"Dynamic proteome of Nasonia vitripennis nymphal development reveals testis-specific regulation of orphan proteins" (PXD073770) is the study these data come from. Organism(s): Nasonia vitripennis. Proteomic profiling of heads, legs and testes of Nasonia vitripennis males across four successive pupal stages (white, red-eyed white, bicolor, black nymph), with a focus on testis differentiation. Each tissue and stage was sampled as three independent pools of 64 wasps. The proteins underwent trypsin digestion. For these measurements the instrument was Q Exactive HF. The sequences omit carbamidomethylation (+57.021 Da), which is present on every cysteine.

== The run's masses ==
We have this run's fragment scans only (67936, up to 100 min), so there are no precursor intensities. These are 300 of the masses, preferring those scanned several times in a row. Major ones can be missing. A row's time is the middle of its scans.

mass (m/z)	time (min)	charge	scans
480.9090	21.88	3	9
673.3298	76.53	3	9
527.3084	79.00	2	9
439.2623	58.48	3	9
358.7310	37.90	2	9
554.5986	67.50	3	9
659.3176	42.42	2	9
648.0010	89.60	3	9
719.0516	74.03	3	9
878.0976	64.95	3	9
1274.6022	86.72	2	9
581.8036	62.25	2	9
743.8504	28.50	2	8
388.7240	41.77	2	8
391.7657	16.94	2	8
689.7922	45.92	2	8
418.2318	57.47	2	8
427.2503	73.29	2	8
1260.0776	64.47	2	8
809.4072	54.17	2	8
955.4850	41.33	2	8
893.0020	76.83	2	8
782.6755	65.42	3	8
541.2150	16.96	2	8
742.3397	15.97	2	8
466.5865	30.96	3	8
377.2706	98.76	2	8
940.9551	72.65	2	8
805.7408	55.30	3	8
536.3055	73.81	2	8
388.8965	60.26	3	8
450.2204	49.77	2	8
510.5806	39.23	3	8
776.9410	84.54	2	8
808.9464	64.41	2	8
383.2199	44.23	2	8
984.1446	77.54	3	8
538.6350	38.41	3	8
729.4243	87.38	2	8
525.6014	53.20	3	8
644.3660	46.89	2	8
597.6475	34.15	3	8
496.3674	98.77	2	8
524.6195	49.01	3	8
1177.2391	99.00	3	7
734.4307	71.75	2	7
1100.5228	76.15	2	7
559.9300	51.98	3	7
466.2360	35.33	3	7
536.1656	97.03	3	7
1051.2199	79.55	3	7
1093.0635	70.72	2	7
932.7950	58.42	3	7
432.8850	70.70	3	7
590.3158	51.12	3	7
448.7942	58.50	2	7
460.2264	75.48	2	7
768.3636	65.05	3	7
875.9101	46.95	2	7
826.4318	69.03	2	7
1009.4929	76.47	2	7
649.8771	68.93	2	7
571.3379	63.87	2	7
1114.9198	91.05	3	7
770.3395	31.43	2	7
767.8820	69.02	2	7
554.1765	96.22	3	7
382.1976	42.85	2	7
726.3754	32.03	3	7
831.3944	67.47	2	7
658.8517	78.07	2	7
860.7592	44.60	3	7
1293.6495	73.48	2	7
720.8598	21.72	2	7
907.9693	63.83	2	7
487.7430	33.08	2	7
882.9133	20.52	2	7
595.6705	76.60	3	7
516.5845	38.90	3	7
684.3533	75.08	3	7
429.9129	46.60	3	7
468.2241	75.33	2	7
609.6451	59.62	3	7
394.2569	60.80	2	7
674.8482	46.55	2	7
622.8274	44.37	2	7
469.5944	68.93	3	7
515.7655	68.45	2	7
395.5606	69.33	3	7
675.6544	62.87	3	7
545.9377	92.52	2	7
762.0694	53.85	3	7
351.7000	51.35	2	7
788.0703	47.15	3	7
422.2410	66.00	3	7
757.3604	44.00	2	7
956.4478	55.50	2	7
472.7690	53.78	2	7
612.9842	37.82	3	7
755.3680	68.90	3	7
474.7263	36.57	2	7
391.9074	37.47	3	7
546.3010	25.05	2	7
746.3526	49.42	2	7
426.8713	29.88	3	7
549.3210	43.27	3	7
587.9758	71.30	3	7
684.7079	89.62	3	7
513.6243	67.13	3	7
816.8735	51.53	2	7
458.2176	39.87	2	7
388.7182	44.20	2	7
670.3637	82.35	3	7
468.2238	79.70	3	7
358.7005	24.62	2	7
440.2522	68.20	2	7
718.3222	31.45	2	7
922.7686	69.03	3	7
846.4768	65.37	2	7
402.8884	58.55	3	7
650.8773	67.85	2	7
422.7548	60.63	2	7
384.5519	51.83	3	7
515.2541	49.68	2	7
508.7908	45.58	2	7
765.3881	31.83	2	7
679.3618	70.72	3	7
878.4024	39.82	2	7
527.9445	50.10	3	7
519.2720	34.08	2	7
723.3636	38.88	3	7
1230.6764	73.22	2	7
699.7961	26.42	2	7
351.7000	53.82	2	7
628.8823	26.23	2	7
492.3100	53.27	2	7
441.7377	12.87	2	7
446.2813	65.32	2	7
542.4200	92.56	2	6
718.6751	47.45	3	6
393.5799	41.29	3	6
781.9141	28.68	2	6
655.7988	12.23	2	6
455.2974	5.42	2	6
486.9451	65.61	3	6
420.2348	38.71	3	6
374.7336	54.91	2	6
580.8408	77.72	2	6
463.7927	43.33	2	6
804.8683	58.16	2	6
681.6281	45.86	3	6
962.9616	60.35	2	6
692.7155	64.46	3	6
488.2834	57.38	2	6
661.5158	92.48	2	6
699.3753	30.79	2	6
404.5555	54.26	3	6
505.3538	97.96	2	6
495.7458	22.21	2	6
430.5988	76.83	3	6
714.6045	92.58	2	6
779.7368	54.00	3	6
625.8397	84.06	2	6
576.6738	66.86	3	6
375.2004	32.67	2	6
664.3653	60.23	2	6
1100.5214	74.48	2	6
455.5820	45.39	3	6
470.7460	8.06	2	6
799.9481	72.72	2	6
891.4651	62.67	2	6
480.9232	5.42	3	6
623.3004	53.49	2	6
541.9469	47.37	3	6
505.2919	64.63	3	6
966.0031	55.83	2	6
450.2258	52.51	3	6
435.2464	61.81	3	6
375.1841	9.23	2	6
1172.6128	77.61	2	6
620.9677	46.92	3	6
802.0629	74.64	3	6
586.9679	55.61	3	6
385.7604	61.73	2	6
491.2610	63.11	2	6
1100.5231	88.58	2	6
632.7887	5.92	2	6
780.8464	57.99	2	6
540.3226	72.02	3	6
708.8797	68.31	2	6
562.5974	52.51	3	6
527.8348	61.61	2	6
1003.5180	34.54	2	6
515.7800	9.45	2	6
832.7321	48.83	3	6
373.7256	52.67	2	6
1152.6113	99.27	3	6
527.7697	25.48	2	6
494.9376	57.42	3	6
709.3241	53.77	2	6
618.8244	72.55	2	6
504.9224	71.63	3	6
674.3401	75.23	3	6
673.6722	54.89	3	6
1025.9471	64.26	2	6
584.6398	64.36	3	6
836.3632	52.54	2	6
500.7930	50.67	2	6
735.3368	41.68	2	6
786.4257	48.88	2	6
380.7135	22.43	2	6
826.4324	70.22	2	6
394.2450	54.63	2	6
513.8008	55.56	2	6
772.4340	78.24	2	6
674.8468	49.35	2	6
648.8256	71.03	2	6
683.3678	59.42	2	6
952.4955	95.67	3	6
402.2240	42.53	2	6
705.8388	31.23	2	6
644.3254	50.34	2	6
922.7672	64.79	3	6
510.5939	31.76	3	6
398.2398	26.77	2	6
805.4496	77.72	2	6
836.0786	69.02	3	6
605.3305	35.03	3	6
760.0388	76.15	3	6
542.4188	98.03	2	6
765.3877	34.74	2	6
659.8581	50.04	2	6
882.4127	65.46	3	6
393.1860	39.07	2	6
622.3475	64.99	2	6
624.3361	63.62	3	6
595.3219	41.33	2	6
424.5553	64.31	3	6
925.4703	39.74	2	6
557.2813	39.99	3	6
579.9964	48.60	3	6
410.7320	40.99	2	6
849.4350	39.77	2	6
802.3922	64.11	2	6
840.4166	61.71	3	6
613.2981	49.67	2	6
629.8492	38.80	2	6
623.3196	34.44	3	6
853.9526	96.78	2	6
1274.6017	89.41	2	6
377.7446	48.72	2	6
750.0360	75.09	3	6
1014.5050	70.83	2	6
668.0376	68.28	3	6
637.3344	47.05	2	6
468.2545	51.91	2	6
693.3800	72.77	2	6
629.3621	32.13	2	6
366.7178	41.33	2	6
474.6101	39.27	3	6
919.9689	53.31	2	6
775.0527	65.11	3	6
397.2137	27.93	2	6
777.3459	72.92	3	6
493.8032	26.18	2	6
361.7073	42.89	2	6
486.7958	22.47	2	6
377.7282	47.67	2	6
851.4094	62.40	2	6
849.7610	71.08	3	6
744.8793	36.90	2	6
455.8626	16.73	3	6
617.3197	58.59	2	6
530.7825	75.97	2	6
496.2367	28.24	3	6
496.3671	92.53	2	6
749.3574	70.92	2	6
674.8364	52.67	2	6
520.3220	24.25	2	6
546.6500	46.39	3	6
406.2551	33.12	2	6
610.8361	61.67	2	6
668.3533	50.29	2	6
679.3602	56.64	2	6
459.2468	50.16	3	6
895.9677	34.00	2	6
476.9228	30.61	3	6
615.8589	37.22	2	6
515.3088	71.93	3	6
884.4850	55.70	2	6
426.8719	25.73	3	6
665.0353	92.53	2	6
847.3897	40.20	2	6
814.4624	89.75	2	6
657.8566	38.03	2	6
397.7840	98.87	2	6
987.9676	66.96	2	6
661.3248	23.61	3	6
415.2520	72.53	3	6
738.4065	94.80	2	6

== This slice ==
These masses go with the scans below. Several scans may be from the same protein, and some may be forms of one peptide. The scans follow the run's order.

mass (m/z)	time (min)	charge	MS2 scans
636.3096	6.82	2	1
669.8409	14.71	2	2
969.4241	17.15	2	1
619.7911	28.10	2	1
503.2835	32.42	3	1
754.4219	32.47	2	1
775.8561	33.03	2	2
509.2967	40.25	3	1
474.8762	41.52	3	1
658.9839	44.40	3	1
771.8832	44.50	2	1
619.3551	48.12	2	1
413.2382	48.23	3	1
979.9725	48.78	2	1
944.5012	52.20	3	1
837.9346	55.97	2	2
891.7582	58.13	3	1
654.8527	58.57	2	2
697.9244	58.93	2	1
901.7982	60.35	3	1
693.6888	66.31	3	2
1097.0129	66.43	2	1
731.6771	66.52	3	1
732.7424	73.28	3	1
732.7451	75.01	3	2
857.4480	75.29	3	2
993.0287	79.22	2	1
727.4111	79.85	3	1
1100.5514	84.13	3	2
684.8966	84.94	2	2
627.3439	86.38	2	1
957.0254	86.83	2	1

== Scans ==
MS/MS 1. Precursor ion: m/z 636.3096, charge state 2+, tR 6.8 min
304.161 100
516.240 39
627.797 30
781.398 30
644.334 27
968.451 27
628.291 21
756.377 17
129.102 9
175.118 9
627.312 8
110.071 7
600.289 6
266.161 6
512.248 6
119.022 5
Fragment matches:
mz,ion
304.161,y2
516.240,y4
627.797,precursor-NH3++
781.398,y6
644.334,y5
968.451,b8
756.377,b6
175.118,y1
110.071,H immonium
266.161,internal-HK
512.248,y8++
First choice: FTNQHKPDER (confidence 0.99)
From: EF-hand domain-containing protein (100113589, A0A7M7IVH3)

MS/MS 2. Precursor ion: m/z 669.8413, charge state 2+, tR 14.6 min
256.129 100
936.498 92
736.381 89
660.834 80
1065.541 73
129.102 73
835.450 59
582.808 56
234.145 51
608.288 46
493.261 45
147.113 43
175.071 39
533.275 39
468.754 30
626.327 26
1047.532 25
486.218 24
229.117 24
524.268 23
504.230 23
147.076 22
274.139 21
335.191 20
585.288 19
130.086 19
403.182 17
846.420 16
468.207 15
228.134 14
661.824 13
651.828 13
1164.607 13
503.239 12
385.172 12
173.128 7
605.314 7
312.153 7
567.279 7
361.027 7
Fragment matches:
mz,ion
256.129,b3-H2O
936.498,y9
736.381,y7
660.834,precursor-H2O++
1065.541,y10
129.102,y1-H2O
835.450,y8
582.808,y11++
234.145,y2
608.288,y6
493.261,y5
147.113,y1
175.071,b2
533.275,y10++
468.754,y9++
626.327,y12++
1047.532,y10-H2O
486.218,b5-H2O
229.117,internal-VE
524.268,y10-H2O++
504.230,b5
147.076,a2
274.139,b3
335.191,y3
585.288,b6-H2O
130.086,y1-NH3
403.182,b4
846.420,b8
1164.607,y11
385.172,b4-H2O
First choice: SSVETVKDSATSK (confidence 0.99)
From: Alanine--tRNA ligase (A0A7M7QGL2)

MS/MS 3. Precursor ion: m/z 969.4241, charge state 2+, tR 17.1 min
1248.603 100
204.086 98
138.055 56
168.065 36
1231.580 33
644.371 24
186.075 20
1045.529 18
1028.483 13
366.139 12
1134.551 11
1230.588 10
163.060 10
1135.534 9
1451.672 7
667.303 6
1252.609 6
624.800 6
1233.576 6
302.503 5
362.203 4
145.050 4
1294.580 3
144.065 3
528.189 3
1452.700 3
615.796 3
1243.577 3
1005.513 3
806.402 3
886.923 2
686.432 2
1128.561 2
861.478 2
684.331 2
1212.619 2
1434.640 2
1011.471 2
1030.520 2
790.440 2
Fragment matches: no assignments
First choice: not identified

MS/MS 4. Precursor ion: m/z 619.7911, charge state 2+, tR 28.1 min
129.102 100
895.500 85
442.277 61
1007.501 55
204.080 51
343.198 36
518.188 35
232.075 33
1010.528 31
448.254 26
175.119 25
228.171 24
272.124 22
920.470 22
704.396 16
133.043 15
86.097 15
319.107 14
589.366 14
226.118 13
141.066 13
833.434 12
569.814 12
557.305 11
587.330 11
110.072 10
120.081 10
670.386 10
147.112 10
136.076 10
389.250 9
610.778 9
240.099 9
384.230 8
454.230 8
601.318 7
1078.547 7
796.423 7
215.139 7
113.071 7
Fragment matches:
mz,ion
1007.501,y9
204.080,a2
232.075,b2
175.119,y1
920.470,y8
704.396,y6
133.043,a1
86.097,L/I immonium
319.107,b3
589.366,y5
833.434,y7
389.250,y3
610.778,precursor-H2O++
1078.547,y10
First choice: CASSEDTVTLR (confidence 0.90)
From: DNA sliding clamp PCNA (100121590, A0A7M7G5P3)
Probable co-eluting peptide: VKDPQLDPVAR/2 at m/z 619.35, with b2 228.171, b3 343.198, y4 442.277, y5 557.305, y6 670.386, b7 796.423, y8 895.500, y9 1010.528

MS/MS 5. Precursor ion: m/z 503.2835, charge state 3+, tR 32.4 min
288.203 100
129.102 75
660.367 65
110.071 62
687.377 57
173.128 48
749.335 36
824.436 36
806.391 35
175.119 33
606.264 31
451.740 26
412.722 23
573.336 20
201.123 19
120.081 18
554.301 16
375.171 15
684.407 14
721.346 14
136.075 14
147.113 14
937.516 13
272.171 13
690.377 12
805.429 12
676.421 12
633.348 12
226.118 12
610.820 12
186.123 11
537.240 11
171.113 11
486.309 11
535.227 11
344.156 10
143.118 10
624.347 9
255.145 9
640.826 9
Fragment matches:
mz,ion
288.203,y2
110.071,H immonium
687.377,y6
824.436,y7
175.119,y1
412.722,y7++
684.407,b7
937.516,y8
690.377,y13++
633.348,y12++
226.118,b2-NH3
610.820,b12++
171.113,internal-AV
344.156,internal-NSAA
143.118,internal-AV-CO
624.347,y12-H2O++
First choice: KNSAAVLHGINDLR (confidence 0.99)
From: Sorbitol dehydrogenase (A0A7M7Q3E8)

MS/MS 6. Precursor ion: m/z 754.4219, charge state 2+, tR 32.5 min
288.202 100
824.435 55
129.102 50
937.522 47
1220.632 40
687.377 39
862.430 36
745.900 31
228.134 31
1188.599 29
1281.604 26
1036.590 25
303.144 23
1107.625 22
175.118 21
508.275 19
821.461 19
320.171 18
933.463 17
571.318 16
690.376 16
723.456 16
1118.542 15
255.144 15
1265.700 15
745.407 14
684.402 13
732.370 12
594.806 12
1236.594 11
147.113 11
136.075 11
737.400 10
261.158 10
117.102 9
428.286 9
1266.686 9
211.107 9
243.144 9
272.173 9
The same neutral mass as scan 5, at another charge and at about the same time. The peaks in common include that scan's b7, y1, y2, y6, y7, y8 and y13++.
Fragment matches:
mz,ion
288.202,y2
824.435,y7
937.522,y8
1220.632,b12
687.377,y6
745.900,precursor-NH3++
228.134,internal-IN
1036.590,y9
1107.625,y10
175.118,y1
821.461,b8
571.318,b6
690.376,y13++
1265.700,y12
745.407,precursor-H2O++
684.402,b7
243.144,b2
First choice: KNSAAVLHGINDLR (confidence 0.99)
From: Sorbitol dehydrogenase (A0A7M7Q3E8)

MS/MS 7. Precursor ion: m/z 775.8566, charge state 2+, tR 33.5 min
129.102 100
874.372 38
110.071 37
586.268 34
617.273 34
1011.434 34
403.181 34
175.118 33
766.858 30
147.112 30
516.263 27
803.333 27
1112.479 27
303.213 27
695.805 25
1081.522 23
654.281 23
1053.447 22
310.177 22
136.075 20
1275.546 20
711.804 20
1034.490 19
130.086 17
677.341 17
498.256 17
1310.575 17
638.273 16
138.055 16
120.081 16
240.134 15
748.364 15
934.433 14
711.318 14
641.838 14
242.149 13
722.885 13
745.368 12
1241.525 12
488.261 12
Fragment matches:
mz,ion
129.102,y1-H2O
874.372,y7
110.071,H immonium
617.273,y4
1011.434,y8
766.858,precursor-H2O++
147.112,y1
803.333,y6
1112.479,y9
1081.522,b9
310.177,y2
136.075,Y immonium
1275.546,y10
711.804,y11++
130.086,y1-NH3
677.341,b5
638.273,y10++
120.081,F immonium
748.364,b6
934.433,b8
1241.525,b10
First choice: KFYTHAADFCYK (confidence 0.99)
From: Sorbitol dehydrogenase (A0A7M7Q3E8)

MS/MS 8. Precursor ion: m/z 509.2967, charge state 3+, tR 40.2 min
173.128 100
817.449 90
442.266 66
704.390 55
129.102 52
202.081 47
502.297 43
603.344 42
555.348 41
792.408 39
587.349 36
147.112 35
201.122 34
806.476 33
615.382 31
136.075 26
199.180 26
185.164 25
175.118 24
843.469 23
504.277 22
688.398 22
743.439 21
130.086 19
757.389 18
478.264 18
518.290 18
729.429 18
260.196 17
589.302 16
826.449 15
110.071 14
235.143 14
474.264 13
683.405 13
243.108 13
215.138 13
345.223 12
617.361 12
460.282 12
Fragment matches:
mz,ion
442.266,b4
129.102,y1-H2O
502.297,y4
555.348,b5
147.112,y1
615.382,y5
843.469,y7
504.277,b9-NH3++
130.086,y1-NH3
729.429,y6
260.196,y2
826.449,y7-NH3
683.405,b6
First choice: KAELLQNNLNQIK (confidence 0.99)
From: Alanine--tRNA ligase (A0A7M7QGL2)

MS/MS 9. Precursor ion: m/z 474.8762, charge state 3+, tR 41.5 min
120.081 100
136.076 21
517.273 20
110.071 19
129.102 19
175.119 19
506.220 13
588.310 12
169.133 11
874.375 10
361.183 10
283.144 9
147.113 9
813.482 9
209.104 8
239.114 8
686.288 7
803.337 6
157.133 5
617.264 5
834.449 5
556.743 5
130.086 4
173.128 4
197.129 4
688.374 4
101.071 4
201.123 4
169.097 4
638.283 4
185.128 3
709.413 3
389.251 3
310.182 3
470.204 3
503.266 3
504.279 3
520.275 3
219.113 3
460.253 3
Against scan 7, the neutral mass is about 128.09 Da lighter. Recurring here: scan 7's y1, y6 and y7.
Fragment matches:
mz,ion
120.081,F immonium
136.076,Y immonium
110.071,H immonium
129.102,y1-H2O
506.220,y8++
874.375,y7
283.144,a2
147.113,y1
209.104,internal-HA
239.114,internal-TH
803.337,y6
556.743,y9++
130.086,y1-NH3
470.204,y3
First choice: FYTHAADFCYK (confidence 0.99)
From: Sorbitol dehydrogenase (A0A7M7Q3E8)

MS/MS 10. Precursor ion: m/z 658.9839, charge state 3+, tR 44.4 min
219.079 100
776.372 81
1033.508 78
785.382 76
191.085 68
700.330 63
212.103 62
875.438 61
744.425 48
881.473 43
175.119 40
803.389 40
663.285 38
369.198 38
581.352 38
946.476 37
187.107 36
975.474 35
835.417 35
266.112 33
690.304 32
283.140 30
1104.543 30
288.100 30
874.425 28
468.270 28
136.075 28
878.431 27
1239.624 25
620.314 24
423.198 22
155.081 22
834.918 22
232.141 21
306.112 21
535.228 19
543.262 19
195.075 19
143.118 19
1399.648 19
Fragment matches:
mz,ion
219.079,b2
776.372,y14-H2O++
785.382,y14++
191.085,a2
700.330,y12++
881.473,y7
175.119,y1
369.198,y3
581.352,y5
187.107,internal-SV
835.417,y15++ 13C
288.100,b3-H2O
468.270,y4
136.075,Y immonium
878.431,y16++
1239.624,y11
620.314,y11++
155.081,b2-CH4SO
834.918,y15++
232.141,y2
306.112,b3
1399.648,y12
First choice: M[+15.9949]ASVGICGSDVHYLVHGR as its M+1 isotope (confidence 0.99)
From: Sorbitol dehydrogenase (A0A7M7Q3E8)

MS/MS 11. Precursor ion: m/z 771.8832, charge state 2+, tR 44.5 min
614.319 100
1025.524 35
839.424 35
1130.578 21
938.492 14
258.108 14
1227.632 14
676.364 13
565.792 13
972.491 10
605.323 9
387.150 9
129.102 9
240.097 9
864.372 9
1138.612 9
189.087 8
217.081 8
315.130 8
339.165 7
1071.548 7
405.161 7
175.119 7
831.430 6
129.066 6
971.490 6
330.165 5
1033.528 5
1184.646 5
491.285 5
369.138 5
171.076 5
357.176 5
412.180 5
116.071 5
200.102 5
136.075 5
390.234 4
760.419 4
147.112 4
Fragment matches:
mz,ion
1025.524,y10
839.424,y8
938.492,y9
258.108,b3-H2O
676.364,y7
605.323,y6
387.150,b4-H2O
129.102,y1-H2O
1138.612,y11
189.087,b2
405.161,b4
330.165,internal-SEL
491.285,y5
171.076,b2-H2O
136.075,Y immonium
390.234,y4
147.112,y1
First choice: STSELSVYANTGSVK (confidence 0.99)
From: Alanine--tRNA ligase (A0A7M7QGL2)
Probable co-eluting peptide: AGADPPGSENLTGLSR/2 at m/z 771.38, with b2 129.066, y1 175.119, b3 200.102, b4 315.130, b5 412.180, y10 1033.528, y11 1130.578, y12 1227.632

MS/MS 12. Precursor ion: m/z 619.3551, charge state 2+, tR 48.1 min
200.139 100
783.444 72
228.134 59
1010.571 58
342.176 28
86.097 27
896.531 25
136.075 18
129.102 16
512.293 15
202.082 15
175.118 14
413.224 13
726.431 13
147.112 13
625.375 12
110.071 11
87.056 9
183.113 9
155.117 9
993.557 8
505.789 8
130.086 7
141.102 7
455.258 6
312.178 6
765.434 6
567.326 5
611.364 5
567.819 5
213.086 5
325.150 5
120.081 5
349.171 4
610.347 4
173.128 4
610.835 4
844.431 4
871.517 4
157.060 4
Fragment matches:
mz,ion
200.139,a2
783.444,y7
228.134,b2
1010.571,y9
342.176,b3
86.097,L/I immonium
896.531,y8
175.118,y1
413.224,y3
726.431,y6
625.375,y5
110.071,H immonium
87.056,a1
505.789,y9++
455.258,b4
312.178,y2
765.434,y7-H2O
325.150,b3-NH3
610.347,precursor-H2O++
610.835,precursor-NH3++
First choice: NINLGTIVTHR (confidence 0.99)
From: Sorbitol dehydrogenase (A0A7M7Q3E8)

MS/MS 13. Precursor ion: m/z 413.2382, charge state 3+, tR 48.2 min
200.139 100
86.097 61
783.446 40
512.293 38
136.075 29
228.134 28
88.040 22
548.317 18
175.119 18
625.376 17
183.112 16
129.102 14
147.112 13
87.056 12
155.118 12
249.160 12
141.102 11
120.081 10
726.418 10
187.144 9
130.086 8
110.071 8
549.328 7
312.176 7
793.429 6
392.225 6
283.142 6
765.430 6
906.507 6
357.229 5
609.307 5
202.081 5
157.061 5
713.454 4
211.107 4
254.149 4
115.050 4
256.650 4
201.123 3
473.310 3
Same neutral mass as scan 12, at another charge and at about the same time. Shared peaks include scan 12's b2, y1, y2, y5 and y7.
Fragment matches:
mz,ion
200.139,a2
86.097,L/I immonium
783.446,y7
228.134,b2
175.119,y1
625.376,y5
183.112,internal-VT-H2O
87.056,a1
726.418,b7
110.071,H immonium
312.176,y2
392.225,y7++
765.430,y7-H2O
211.107,b2-NH3
256.650,y4++
201.123,internal-VT
First choice: NINLGTIVTHR (confidence 0.99)
From: Sorbitol dehydrogenase (A0A7M7Q3E8)

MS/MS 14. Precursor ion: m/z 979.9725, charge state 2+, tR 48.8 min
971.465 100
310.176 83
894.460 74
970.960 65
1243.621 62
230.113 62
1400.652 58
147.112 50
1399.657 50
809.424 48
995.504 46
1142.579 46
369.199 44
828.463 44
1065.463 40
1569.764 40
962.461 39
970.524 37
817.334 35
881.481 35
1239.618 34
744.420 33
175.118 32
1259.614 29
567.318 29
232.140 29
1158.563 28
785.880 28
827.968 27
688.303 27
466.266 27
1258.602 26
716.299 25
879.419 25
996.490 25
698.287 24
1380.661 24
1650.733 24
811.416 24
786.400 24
Fragment matches:
mz,ion
971.465,precursor-NH3++ 13C
970.960,precursor-NH3++
1400.652,y12 13C
1399.657,y12
369.199,y3
1569.764,y14
881.481,y7
1239.618,y11
744.420,y6
175.118,y1
232.140,y2
First choice: MASVGICGSDVHYLVHGR as its M+1 isotope (confidence 0.90)
From: Sorbitol dehydrogenase (A0A7M7Q3E8)

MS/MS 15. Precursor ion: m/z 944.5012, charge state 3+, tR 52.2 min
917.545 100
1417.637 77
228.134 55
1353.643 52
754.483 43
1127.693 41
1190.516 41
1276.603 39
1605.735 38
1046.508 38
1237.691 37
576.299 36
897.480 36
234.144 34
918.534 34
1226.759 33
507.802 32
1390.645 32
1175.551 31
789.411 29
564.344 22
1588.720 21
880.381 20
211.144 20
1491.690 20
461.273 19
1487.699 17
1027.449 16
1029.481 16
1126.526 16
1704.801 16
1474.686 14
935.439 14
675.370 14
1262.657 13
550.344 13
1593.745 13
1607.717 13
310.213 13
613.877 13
Fragment matches:
mz,ion
917.545,b8
228.134,internal-NI
754.483,b7
1127.693,b10
1276.603,y11
1605.735,y14
1046.508,y9
576.299,y5
234.144,y2
1226.759,b11
507.802,b9++
1390.645,y12
1175.551,y10
789.411,y7
564.344,b10++
1588.720,y14-NH3
211.144,internal-PI
1491.690,y13
461.273,y4
1029.481,y9-NH3
1704.801,y15
675.370,y6
310.213,internal-PIV
613.877,b11++
First choice: KLKADVVYPIVNTNTEQENVDNISK (confidence 0.99)
From: Sorbitol dehydrogenase (A0A7M7Q3E8)

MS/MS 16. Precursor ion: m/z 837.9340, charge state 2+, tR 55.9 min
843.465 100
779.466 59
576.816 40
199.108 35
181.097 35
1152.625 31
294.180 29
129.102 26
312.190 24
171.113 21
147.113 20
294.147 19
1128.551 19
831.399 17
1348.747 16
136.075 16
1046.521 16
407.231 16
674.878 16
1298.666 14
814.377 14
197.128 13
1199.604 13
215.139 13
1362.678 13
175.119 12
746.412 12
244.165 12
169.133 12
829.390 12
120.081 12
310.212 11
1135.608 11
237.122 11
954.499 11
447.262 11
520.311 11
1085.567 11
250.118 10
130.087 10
Fragment matches:
mz,ion
843.465,y7
779.466,y7-CH4SO
199.108,b2
181.097,b2-H2O
294.180,b3-H2O
129.102,y1-H2O
312.190,b3
171.113,a2
147.113,y1
294.147,y2
831.399,b7
136.075,Y immonium
407.231,y3
1298.666,y11-CH4SO
814.377,b7-NH3
197.128,internal-TI-H2O
1199.604,y10
215.139,internal-TI
1362.678,y11
746.412,y6
1135.608,y10-CH4SO
954.499,y8-NH3
520.311,y4
1085.567,y9
130.087,y1-NH3
First choice: PTIYNNQPPELLM[+15.9949]K as its M+1 isotope (confidence 0.90)
From: Bleomycin hydrolase (100117484, A0A7M7G134)

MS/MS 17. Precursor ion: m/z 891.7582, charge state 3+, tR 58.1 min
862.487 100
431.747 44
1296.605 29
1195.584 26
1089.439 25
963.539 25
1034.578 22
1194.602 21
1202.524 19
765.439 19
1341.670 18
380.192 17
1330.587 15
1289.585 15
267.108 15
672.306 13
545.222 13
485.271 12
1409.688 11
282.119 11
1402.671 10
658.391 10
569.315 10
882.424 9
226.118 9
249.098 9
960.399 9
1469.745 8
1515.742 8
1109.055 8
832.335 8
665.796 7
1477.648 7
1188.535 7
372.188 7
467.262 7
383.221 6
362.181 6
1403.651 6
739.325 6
Fragment matches:
mz,ion
862.487,y8
431.747,y8++
1195.584,y20++
1089.439,b9
963.539,y9
1034.578,y10
1194.602,y11
1202.524,b10
765.439,y7
1341.670,y12
1330.587,b11
672.306,b6
545.222,b9++
282.119,b3
569.315,y5
960.399,b8
1469.745,y13
832.335,b7
665.796,b11++
1477.648,b12
383.221,y7++
739.325,b12++
First choice: SGHYNLCQEIQFCATPPVHGSLR as its M+2 isotope (confidence 0.99)
From: Sorbitol dehydrogenase (A0A7M7Q3E8)

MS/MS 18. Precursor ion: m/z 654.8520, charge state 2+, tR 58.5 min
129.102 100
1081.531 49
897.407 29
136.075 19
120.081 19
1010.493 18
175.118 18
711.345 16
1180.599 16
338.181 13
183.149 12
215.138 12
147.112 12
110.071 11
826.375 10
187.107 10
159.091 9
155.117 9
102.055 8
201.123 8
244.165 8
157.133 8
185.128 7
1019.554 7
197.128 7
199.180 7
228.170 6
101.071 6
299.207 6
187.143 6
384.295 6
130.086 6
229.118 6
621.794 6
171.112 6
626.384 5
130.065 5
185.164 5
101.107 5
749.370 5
Fragment matches:
mz,ion
1081.531,y9
897.407,y7
136.075,Y immonium
1010.493,y8
175.118,y1
711.345,y5
1180.599,y10
338.181,y2
826.375,y6
102.055,E immonium
228.170,b2
299.207,b3
101.107,a1
First choice: KVAIADLMEYR (confidence 0.99)
From: Sorbitol dehydrogenase (A0A7M7Q3E8)

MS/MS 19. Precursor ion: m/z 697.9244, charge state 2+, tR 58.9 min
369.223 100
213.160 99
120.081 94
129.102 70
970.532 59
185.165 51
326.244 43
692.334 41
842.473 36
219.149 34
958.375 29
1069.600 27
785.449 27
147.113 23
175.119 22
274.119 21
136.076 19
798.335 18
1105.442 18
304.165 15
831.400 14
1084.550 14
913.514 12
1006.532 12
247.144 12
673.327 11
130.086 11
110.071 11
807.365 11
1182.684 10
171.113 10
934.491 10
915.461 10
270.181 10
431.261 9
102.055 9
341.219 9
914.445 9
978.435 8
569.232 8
Fragment matches:
mz,ion
213.160,b2
129.102,y1-H2O
970.532,y12
185.165,a2
326.244,b3
842.473,y10
1069.600,y13
785.449,y9
147.113,y1
913.514,y11
130.086,y1-NH3
1182.684,y14
270.181,internal-IVG
431.261,y5
341.219,internal-IVGA
First choice: IVIVGAGPSGIAAAAK (confidence 0.99)
From: Amine oxidase domain-containing protein (A0A7M7G9B1)

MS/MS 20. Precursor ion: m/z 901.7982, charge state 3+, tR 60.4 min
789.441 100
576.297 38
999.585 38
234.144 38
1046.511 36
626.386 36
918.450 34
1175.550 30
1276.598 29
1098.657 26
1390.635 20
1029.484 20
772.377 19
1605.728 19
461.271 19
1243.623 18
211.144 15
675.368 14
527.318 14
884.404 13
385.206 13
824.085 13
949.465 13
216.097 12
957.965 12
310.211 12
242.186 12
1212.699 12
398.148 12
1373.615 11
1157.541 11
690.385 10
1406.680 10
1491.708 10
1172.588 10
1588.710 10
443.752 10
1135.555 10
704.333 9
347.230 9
Relative to scan 15, this peptide measures about 128.11 Da lighter. Recurring here: that scan's y4, y5, y6, y9, y10, y11, y12 and y14. Shifted by that mass, divided by the ion's charge: that scan's b7 to 626.386 (b6 here), b8 to 789.441 (b7 here), b9++ to 443.752 (b8++ here), b10 to 999.585 (b9 here), b11 to 1098.657 (b10 here).
Fragment matches:
mz,ion
789.441,b7
576.297,y5
999.585,b9
234.144,y2
1046.511,y9
626.386,b6
918.450,y8
1175.550,y10
1276.598,y11
1098.657,b10
1390.635,y12
1029.484,y9-NH3
772.377,y7-NH3
1605.728,y14
461.271,y4
211.144,internal-PI
675.368,y6
527.318,b5
385.206,internal-ADVV
216.097,internal-NT
957.965,y17++
310.211,internal-PIV
242.186,b2
1212.699,b11
1373.615,y12-NH3
1157.541,y10-H2O
1588.710,y14-NH3
443.752,b8++
347.230,y3
First choice: LKADVVYPIVNTNTEQENVDNISK (confidence 0.99)
From: Sorbitol dehydrogenase (A0A7M7Q3E8)

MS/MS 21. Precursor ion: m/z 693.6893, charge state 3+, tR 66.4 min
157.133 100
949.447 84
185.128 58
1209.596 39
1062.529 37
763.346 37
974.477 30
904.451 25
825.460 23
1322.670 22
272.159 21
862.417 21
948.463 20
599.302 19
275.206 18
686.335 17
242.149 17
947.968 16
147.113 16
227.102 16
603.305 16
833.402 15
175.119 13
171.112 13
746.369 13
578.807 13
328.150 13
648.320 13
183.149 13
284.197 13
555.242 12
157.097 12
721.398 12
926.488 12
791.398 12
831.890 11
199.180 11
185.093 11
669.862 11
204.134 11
Fragment matches:
mz,ion
157.133,a2
949.447,y8
185.128,b2
1209.596,y10
1062.529,y9
763.346,y6
904.451,y16++
1322.670,y11
272.159,b3
862.417,y7
948.463,y17++ 13C
599.302,b6
275.206,y2
686.335,b7
947.968,y17++
147.113,y1
227.102,internal-PE
603.305,y16+++
328.150,internal-PET
648.320,y5
157.097,internal-SP-CO
791.398,y14++
185.093,internal-SP
First choice: AISPETSALFISVDEDEKK (confidence 0.99)
From: Alanine--tRNA ligase (A0A7M7QGL2)

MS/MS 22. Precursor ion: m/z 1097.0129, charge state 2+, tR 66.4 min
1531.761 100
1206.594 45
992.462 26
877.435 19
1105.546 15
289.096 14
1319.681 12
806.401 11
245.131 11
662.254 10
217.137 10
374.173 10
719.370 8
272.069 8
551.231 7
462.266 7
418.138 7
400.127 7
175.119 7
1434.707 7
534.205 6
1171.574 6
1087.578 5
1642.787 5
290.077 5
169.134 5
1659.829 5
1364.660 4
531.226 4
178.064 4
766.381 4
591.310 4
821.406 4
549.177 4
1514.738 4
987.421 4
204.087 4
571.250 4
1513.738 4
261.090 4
Fragment matches:
mz,ion
1531.761,y15
1206.594,y12
992.462,y10
877.435,y9
1105.546,y11
289.096,internal-CQ
1319.681,y13
806.401,y8
245.131,b2
217.137,a2
374.173,b3
719.370,y7
462.266,y4
418.138,internal-ECQ
400.127,internal-ECQ-H2O
175.119,y1
1434.707,y14
534.205,b4
1642.787,y16-NH3
1659.829,y16
766.381,y15++
591.310,y5
821.406,y16-H2O++
549.177,internal-MECQ
1514.738,y15-NH3
987.421,b8
1513.738,y15-H2O
261.090,internal-ME
First choice: LMECQPDITIDASGAESSIR (confidence 0.99)
From: Sorbitol dehydrogenase (A0A7M7Q3E8)

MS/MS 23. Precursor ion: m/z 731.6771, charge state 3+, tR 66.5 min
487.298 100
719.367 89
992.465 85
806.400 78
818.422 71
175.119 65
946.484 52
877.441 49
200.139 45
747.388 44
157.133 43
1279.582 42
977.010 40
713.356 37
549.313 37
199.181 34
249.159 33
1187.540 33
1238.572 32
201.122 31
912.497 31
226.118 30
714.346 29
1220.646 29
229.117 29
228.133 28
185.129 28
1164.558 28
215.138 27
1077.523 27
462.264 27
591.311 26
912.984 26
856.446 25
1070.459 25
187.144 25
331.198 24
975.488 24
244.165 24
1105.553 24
The same neutral mass as scan 22, at another charge and at about the same time. Shared peaks include scan 22's y1, y4, y5, y7, y8, y9, y10 and y11.
Fragment matches:
mz,ion
719.367,y7
992.465,y10
806.400,y8
175.119,y1
877.441,y9
462.264,y4
591.311,y5
1070.459,b9-H2O
1105.553,y11
First choice: LMECQPDITIDASGAESSIR (confidence 0.90)
From: Sorbitol dehydrogenase (A0A7M7Q3E8)

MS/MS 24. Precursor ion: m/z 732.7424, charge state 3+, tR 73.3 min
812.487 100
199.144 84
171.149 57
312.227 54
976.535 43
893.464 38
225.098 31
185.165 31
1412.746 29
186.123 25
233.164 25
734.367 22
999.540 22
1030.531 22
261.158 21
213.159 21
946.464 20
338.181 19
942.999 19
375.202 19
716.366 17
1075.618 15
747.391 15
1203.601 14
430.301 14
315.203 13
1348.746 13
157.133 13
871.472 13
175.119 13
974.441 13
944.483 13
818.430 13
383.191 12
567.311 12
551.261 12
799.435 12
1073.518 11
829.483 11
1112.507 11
Fragment matches:
mz,ion
812.487,y8
199.144,b2
171.149,a2
312.227,b3
893.464,y17++
185.165,internal-VL-CO
1412.746,y13
186.123,internal-GK
999.540,y19++
213.159,internal-VL
942.999,y18++
430.301,y4
1348.746,y13-CH4SO
383.191,internal-PLGD
567.311,internal-PLGDAL
799.435,y15++
First choice: VVLVGMGKPEM[+15.9949]NIPLGDALVK (confidence 0.90)
From: Sorbitol dehydrogenase (A0A7M7Q3E8)

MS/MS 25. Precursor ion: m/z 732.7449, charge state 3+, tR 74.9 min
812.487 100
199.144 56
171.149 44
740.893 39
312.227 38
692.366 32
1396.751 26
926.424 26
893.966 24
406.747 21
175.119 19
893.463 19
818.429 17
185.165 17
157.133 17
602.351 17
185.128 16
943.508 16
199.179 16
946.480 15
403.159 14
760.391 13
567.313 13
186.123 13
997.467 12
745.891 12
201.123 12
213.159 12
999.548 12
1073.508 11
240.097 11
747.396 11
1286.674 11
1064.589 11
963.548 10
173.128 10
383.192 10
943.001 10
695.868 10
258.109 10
Same precursor as scan 24, but 2 min later. A modification may sit on another residue here, which would move the fragments between the two sites. Shared peaks include that scan's b2, b3, y8, y17++, y18++ and y19++.
Fragment matches:
mz,ion
812.487,y8
199.144,b2
171.149,a2
312.227,b3
1396.751,y13
893.966,y17++ 13C
406.747,y8++
893.463,y17++
185.165,internal-VL-CO
157.133,internal-AL-CO
602.351,y6
185.128,internal-AL
943.508,y18++ 13C
567.313,internal-PLGDAL
186.123,internal-GK
213.159,internal-VL
999.548,y19++
383.192,internal-PLGD
943.001,y18++
First choice: VVLVGM[+15.9949]GKPEMNIPLGDALVK (confidence 0.80); or VVLVGMGKPEM[+15.9949]NIPLGDALVK (confidence 0.05)
The fragments leave the site open.
From: Sorbitol dehydrogenase (A0A7M7Q3E8)

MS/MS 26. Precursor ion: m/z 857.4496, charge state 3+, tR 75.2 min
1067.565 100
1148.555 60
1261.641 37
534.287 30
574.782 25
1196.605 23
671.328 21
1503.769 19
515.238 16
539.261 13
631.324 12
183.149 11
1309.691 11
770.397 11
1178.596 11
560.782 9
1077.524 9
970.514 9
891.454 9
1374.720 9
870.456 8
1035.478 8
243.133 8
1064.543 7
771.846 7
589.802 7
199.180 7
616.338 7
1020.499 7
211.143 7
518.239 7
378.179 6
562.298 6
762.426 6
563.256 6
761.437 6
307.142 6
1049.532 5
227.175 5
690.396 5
Fragment matches:
mz,ion
1067.565,y10
1148.555,b11
1261.641,b12
534.287,y10++
574.782,b11++
1196.605,y11
671.328,y6
1503.769,b14
515.238,y4
539.261,b10++
631.324,b12++
183.149,a2
1309.691,y12
770.397,y7
1178.596,y11-H2O
1077.524,b10
970.514,y9
891.454,b8
1374.720,b13
243.133,internal-LE
589.802,y11-H2O++
199.180,internal-LL-CO
1020.499,b9
211.143,b2
378.179,y3
562.298,b5
307.142,y2
227.175,internal-LL
First choice: LPDHVSLEEGALLEPLSVGVHACK (confidence 0.99)
From: Sorbitol dehydrogenase (A0A7M7Q3E8)

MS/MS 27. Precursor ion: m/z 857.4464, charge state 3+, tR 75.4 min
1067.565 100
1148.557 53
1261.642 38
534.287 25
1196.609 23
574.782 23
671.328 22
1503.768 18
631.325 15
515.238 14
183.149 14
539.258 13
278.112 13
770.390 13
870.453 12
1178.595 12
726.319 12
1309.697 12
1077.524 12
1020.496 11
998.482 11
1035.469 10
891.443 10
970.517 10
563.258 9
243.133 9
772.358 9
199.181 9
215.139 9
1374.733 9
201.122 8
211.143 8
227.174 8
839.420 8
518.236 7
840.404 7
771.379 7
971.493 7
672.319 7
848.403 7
The same precursor as scan 26 and at about the same time. The peaks in common include that scan's y4, y6, y7, y9, y10, y10++, y11 and y12.
Fragment matches:
mz,ion
1067.565,y10
1148.557,b11
1261.642,b12
534.287,y10++
1196.609,y11
574.782,b11++
671.328,y6
1503.768,b14
631.325,b12++
515.238,y4
183.149,a2
539.258,b10++
770.390,y7
1178.595,y11-H2O
1309.697,y12
1077.524,b10
1020.496,b9
891.443,b8
970.517,y9
243.133,internal-LE
199.181,internal-LL-CO
215.139,internal-LE-CO
1374.733,b13
201.122,internal-SL
211.143,b2
227.174,internal-LL
839.420,y8-H2O
840.404,y8-NH3
First choice: LPDHVSLEEGALLEPLSVGVHACK (confidence 0.99)
From: Sorbitol dehydrogenase (A0A7M7Q3E8)

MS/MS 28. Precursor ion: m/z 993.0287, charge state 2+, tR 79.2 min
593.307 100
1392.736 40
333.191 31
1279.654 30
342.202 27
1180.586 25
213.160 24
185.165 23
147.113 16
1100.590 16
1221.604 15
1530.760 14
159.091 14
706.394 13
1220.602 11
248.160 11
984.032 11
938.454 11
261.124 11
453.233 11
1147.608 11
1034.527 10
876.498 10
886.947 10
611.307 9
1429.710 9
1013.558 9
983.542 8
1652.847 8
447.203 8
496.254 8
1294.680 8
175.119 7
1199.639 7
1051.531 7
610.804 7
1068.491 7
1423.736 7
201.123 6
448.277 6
Fragment matches:
mz,ion
593.307,y4
1392.736,b13
333.191,y2
1279.654,b12
342.202,b3
1180.586,b11
213.160,b2
185.165,a2
147.113,y1
1100.590,y9
1530.760,y13
159.091,W immonium
706.394,y5
261.124,internal-PY
876.498,y7
886.947,y15++
1429.710,y12
1013.558,y8
1652.847,b15
447.203,internal-PYW
496.254,y3
First choice: IVELTDDVSHAVIPYWK (confidence 0.90)
From: Alanine--tRNA ligase (A0A7M7QGL2)

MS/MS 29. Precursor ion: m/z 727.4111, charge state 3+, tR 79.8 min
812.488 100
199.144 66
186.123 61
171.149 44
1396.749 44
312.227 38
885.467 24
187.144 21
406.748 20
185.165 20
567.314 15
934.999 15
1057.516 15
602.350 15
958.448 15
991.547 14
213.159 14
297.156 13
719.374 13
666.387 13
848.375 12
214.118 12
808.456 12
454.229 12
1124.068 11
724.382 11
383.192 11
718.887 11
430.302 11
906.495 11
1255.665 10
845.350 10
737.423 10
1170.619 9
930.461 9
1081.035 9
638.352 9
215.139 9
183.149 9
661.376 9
Relative to scan 24, this peptide measures about 15.99 Da lighter. The peaks in common include that scan's b2, b3, y4 and y8. Shifted by that mass, divided by the ion's charge: scan 24's y13 to 1396.749, y17++ to 885.467, y18++ to 934.999, y19++ to 991.547.
Fragment matches:
mz,ion
812.488,y8
199.144,b2
186.123,internal-GK
171.149,a2
1396.749,y13
312.227,b3
885.467,y17++
406.748,y8++
185.165,internal-VL-CO
567.314,internal-PLGDAL
934.999,y18++
602.350,y6
991.547,y19++
213.159,internal-VL
454.229,internal-PLGDA
383.192,internal-PLGD
430.302,y4
First choice: VVLVGMGKPEMNIPLGDALVK (confidence 0.90)
From: Sorbitol dehydrogenase (A0A7M7Q3E8)

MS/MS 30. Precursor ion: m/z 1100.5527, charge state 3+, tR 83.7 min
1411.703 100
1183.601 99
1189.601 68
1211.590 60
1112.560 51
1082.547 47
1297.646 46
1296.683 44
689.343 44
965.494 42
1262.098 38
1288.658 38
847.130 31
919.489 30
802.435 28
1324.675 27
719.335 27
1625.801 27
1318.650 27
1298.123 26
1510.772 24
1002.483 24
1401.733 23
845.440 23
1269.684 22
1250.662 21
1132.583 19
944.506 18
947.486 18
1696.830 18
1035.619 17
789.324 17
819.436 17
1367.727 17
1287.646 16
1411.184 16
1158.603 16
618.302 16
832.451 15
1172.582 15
Fragment matches:
mz,ion
1183.601,y10
1112.560,y9
1297.646,b24-NH3++
1296.683,y11
689.343,y6
965.494,y8
802.435,y7
1318.650,b12
1002.483,b19++
947.486,y8-H2O
1367.727,y12
618.302,y5
First choice: ESGPIVYKDDTITLNDGNAIAFYLADDQLK (confidence 0.90)
From: Alanine--tRNA ligase (A0A7M7QGL2)

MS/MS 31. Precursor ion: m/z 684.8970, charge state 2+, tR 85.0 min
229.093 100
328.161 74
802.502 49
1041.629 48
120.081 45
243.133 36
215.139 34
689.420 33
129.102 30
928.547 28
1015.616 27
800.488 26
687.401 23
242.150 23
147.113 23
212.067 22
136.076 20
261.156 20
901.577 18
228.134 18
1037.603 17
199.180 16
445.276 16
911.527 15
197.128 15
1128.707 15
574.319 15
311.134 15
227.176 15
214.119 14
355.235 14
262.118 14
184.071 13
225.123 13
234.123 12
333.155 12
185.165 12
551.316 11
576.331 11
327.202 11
Fragment matches:
mz,ion
229.093,b2
328.161,b3
1041.629,y9
243.133,internal-LE
215.139,internal-LE-CO
129.102,y1-H2O
928.547,y8
800.488,y7
687.401,y6
242.150,internal-LQ
147.113,y1
212.067,b2-NH3
261.156,y2
228.134,internal-LN
199.180,internal-IL-CO
445.276,y4
911.527,y8-NH3
574.319,y5
311.134,b3-NH3
227.176,internal-IL
214.119,internal-NV
355.235,internal-LQI
225.123,internal-LE-H2O
327.202,internal-NVL
First choice: NNVLQILEALNK (confidence 0.99)
From: Alanine--tRNA ligase (A0A7M7QGL2)

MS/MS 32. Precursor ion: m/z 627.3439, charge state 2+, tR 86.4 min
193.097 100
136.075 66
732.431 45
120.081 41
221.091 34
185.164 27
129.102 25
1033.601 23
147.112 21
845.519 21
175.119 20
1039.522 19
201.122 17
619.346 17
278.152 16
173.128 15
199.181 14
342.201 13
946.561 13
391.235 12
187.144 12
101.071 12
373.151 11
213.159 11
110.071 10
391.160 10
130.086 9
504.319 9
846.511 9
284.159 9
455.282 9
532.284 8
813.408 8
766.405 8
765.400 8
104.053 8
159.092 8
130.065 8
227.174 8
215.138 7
Fragment matches:
mz,ion
193.097,a2
136.075,Y immonium
732.431,y6
221.091,b2
129.102,y1-H2O
1033.601,y9
147.112,y1
845.519,y7
619.346,y5
278.152,y2
199.181,internal-IL-CO
342.201,internal-ILD
946.561,y8
391.235,y3
187.144,internal-TI-CO
391.160,b4-H2O
130.086,y1-NH3
504.319,y4
455.282,internal-ILDI
104.053,M immonium
227.174,internal-IL
215.138,internal-TI
First choice: GYSTILDILMK (confidence 0.99)
From: Amine oxidase domain-containing protein (A0A7M7G9B1)

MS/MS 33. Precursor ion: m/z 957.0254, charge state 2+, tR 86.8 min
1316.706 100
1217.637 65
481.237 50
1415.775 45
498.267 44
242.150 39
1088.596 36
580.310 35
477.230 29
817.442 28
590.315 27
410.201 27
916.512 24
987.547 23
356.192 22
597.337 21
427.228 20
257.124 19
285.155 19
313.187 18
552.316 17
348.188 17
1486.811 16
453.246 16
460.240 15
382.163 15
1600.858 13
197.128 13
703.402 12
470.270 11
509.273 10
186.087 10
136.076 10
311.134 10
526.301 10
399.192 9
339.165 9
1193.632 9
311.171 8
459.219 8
Fragment matches:
mz,ion
1316.706,y12
1217.637,y11
481.237,b6-NH3
1415.775,y13
498.267,b6
242.150,b3
1088.596,y10
580.310,b7-NH3
477.230,y4
817.442,y7
590.315,y5
410.201,b5-NH3
916.512,y8
987.547,y9
356.192,internal-AVAN
597.337,b7
427.228,b5
257.124,internal-ANA
285.155,internal-VAN
313.187,b4
348.188,y3
1486.811,y14
1600.858,y15
703.402,y6
470.270,a6
186.087,internal-AN
459.219,y4-H2O
First choice: AAVANAVVETAVNIIESNK (confidence 0.99)
From: Alanine--tRNA ligase (A0A7M7QGL2)

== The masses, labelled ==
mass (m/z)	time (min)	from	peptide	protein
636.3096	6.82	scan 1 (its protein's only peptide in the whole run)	FTNQHKPDER	EF-hand domain-containing protein (A0A7M7IVH3) (rests on one peptide)
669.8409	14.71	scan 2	SSVETVKDSATSK	Alanine--tRNA ligase (A0A7M7QGL2)
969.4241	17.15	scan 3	unassigned	-
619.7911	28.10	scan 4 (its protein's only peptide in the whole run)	CASSEDTVTLR	DNA sliding clamp PCNA (A0A7M7G5P3) (rests on one peptide)
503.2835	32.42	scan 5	KNSAAVLHGINDLR	Sorbitol dehydrogenase (A0A7M7Q3E8)
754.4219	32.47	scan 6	KNSAAVLHGINDLR	Sorbitol dehydrogenase (A0A7M7Q3E8)
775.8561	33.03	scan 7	KFYTHAADFCYK	Sorbitol dehydrogenase (A0A7M7Q3E8)
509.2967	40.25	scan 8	KAELLQNNLNQIK	Alanine--tRNA ligase (A0A7M7QGL2)
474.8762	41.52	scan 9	FYTHAADFCYK	Sorbitol dehydrogenase (A0A7M7Q3E8)
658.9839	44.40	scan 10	M[+15.9949]ASVGICGSDVHYLVHGR as its M+1 isotope	Sorbitol dehydrogenase (A0A7M7Q3E8)
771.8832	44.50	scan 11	STSELSVYANTGSVK	Alanine--tRNA ligase (A0A7M7QGL2)
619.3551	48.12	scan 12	NINLGTIVTHR	Sorbitol dehydrogenase (A0A7M7Q3E8)
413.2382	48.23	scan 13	NINLGTIVTHR	Sorbitol dehydrogenase (A0A7M7Q3E8)
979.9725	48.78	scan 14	MASVGICGSDVHYLVHGR as its M+1 isotope	Sorbitol dehydrogenase (A0A7M7Q3E8)
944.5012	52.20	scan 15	KLKADVVYPIVNTNTEQENVDNISK	Sorbitol dehydrogenase (A0A7M7Q3E8)
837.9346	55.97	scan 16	PTIYNNQPPELLM[+15.9949]K as its M+1 isotope	Bleomycin hydrolase (A0A7M7G134)
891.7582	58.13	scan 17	SGHYNLCQEIQFCATPPVHGSLR as its M+2 isotope	Sorbitol dehydrogenase (A0A7M7Q3E8)
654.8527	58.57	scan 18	KVAIADLMEYR	Sorbitol dehydrogenase (A0A7M7Q3E8)
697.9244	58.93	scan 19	IVIVGAGPSGIAAAAK	Amine oxidase domain-containing protein (A0A7M7G9B1)
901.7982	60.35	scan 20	LKADVVYPIVNTNTEQENVDNISK	Sorbitol dehydrogenase (A0A7M7Q3E8)
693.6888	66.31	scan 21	AISPETSALFISVDEDEKK	Alanine--tRNA ligase (A0A7M7QGL2)
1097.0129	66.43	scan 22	LMECQPDITIDASGAESSIR	Sorbitol dehydrogenase (A0A7M7Q3E8)
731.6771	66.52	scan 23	LMECQPDITIDASGAESSIR	Sorbitol dehydrogenase (A0A7M7Q3E8)
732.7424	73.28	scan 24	VVLVGMGKPEM[+15.9949]NIPLGDALVK	Sorbitol dehydrogenase (A0A7M7Q3E8)
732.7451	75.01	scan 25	VVLVGM[+15.9949]GKPEMNIPLGDALVK (site uncertain)	Sorbitol dehydrogenase (A0A7M7Q3E8)
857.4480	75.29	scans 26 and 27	LPDHVSLEEGALLEPLSVGVHACK	Sorbitol dehydrogenase (A0A7M7Q3E8)
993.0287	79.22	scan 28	IVELTDDVSHAVIPYWK	Alanine--tRNA ligase (A0A7M7QGL2)
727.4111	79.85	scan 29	VVLVGMGKPEMNIPLGDALVK	Sorbitol dehydrogenase (A0A7M7Q3E8)
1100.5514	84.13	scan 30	ESGPIVYKDDTITLNDGNAIAFYLADDQLK	Alanine--tRNA ligase (A0A7M7QGL2)
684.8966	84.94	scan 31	NNVLQILEALNK	Alanine--tRNA ligase (A0A7M7QGL2)
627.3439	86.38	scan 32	GYSTILDILMK	Amine oxidase domain-containing protein (A0A7M7G9B1)
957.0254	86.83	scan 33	AAVANAVVETAVNIIESNK	Alanine--tRNA ligase (A0A7M7QGL2)

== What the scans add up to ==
- Scans 2, 8, 11, 21, 28, 30, 31 and 33: 8 peptides of Alanine--tRNA ligase (A0A7M7QGL2). These scans cover residues 767-792, 798-814, 838-856, 883-901, 983-997, 1023-1052 and 1100-1111 of its 1180 residues.
- Scans 5, 6, 7, 9, 10, 12, 13, 14, 15, 17, 18, 20, 22, 23, 24, 25, 26, 27 and 29: 12 peptides of Sorbitol dehydrogenase (A0A7M7Q3E8). These scans cover residues 4-17, 35-52, 104-162, 195-205, 211-255, 267-287 and 312-322 of its 350 residues.
- Scans 19 and 32: 2 peptides of Amine oxidase domain-containing protein (A0A7M7G9B1). These scans cover residues 46-61 and 238-248 of its 520 residues.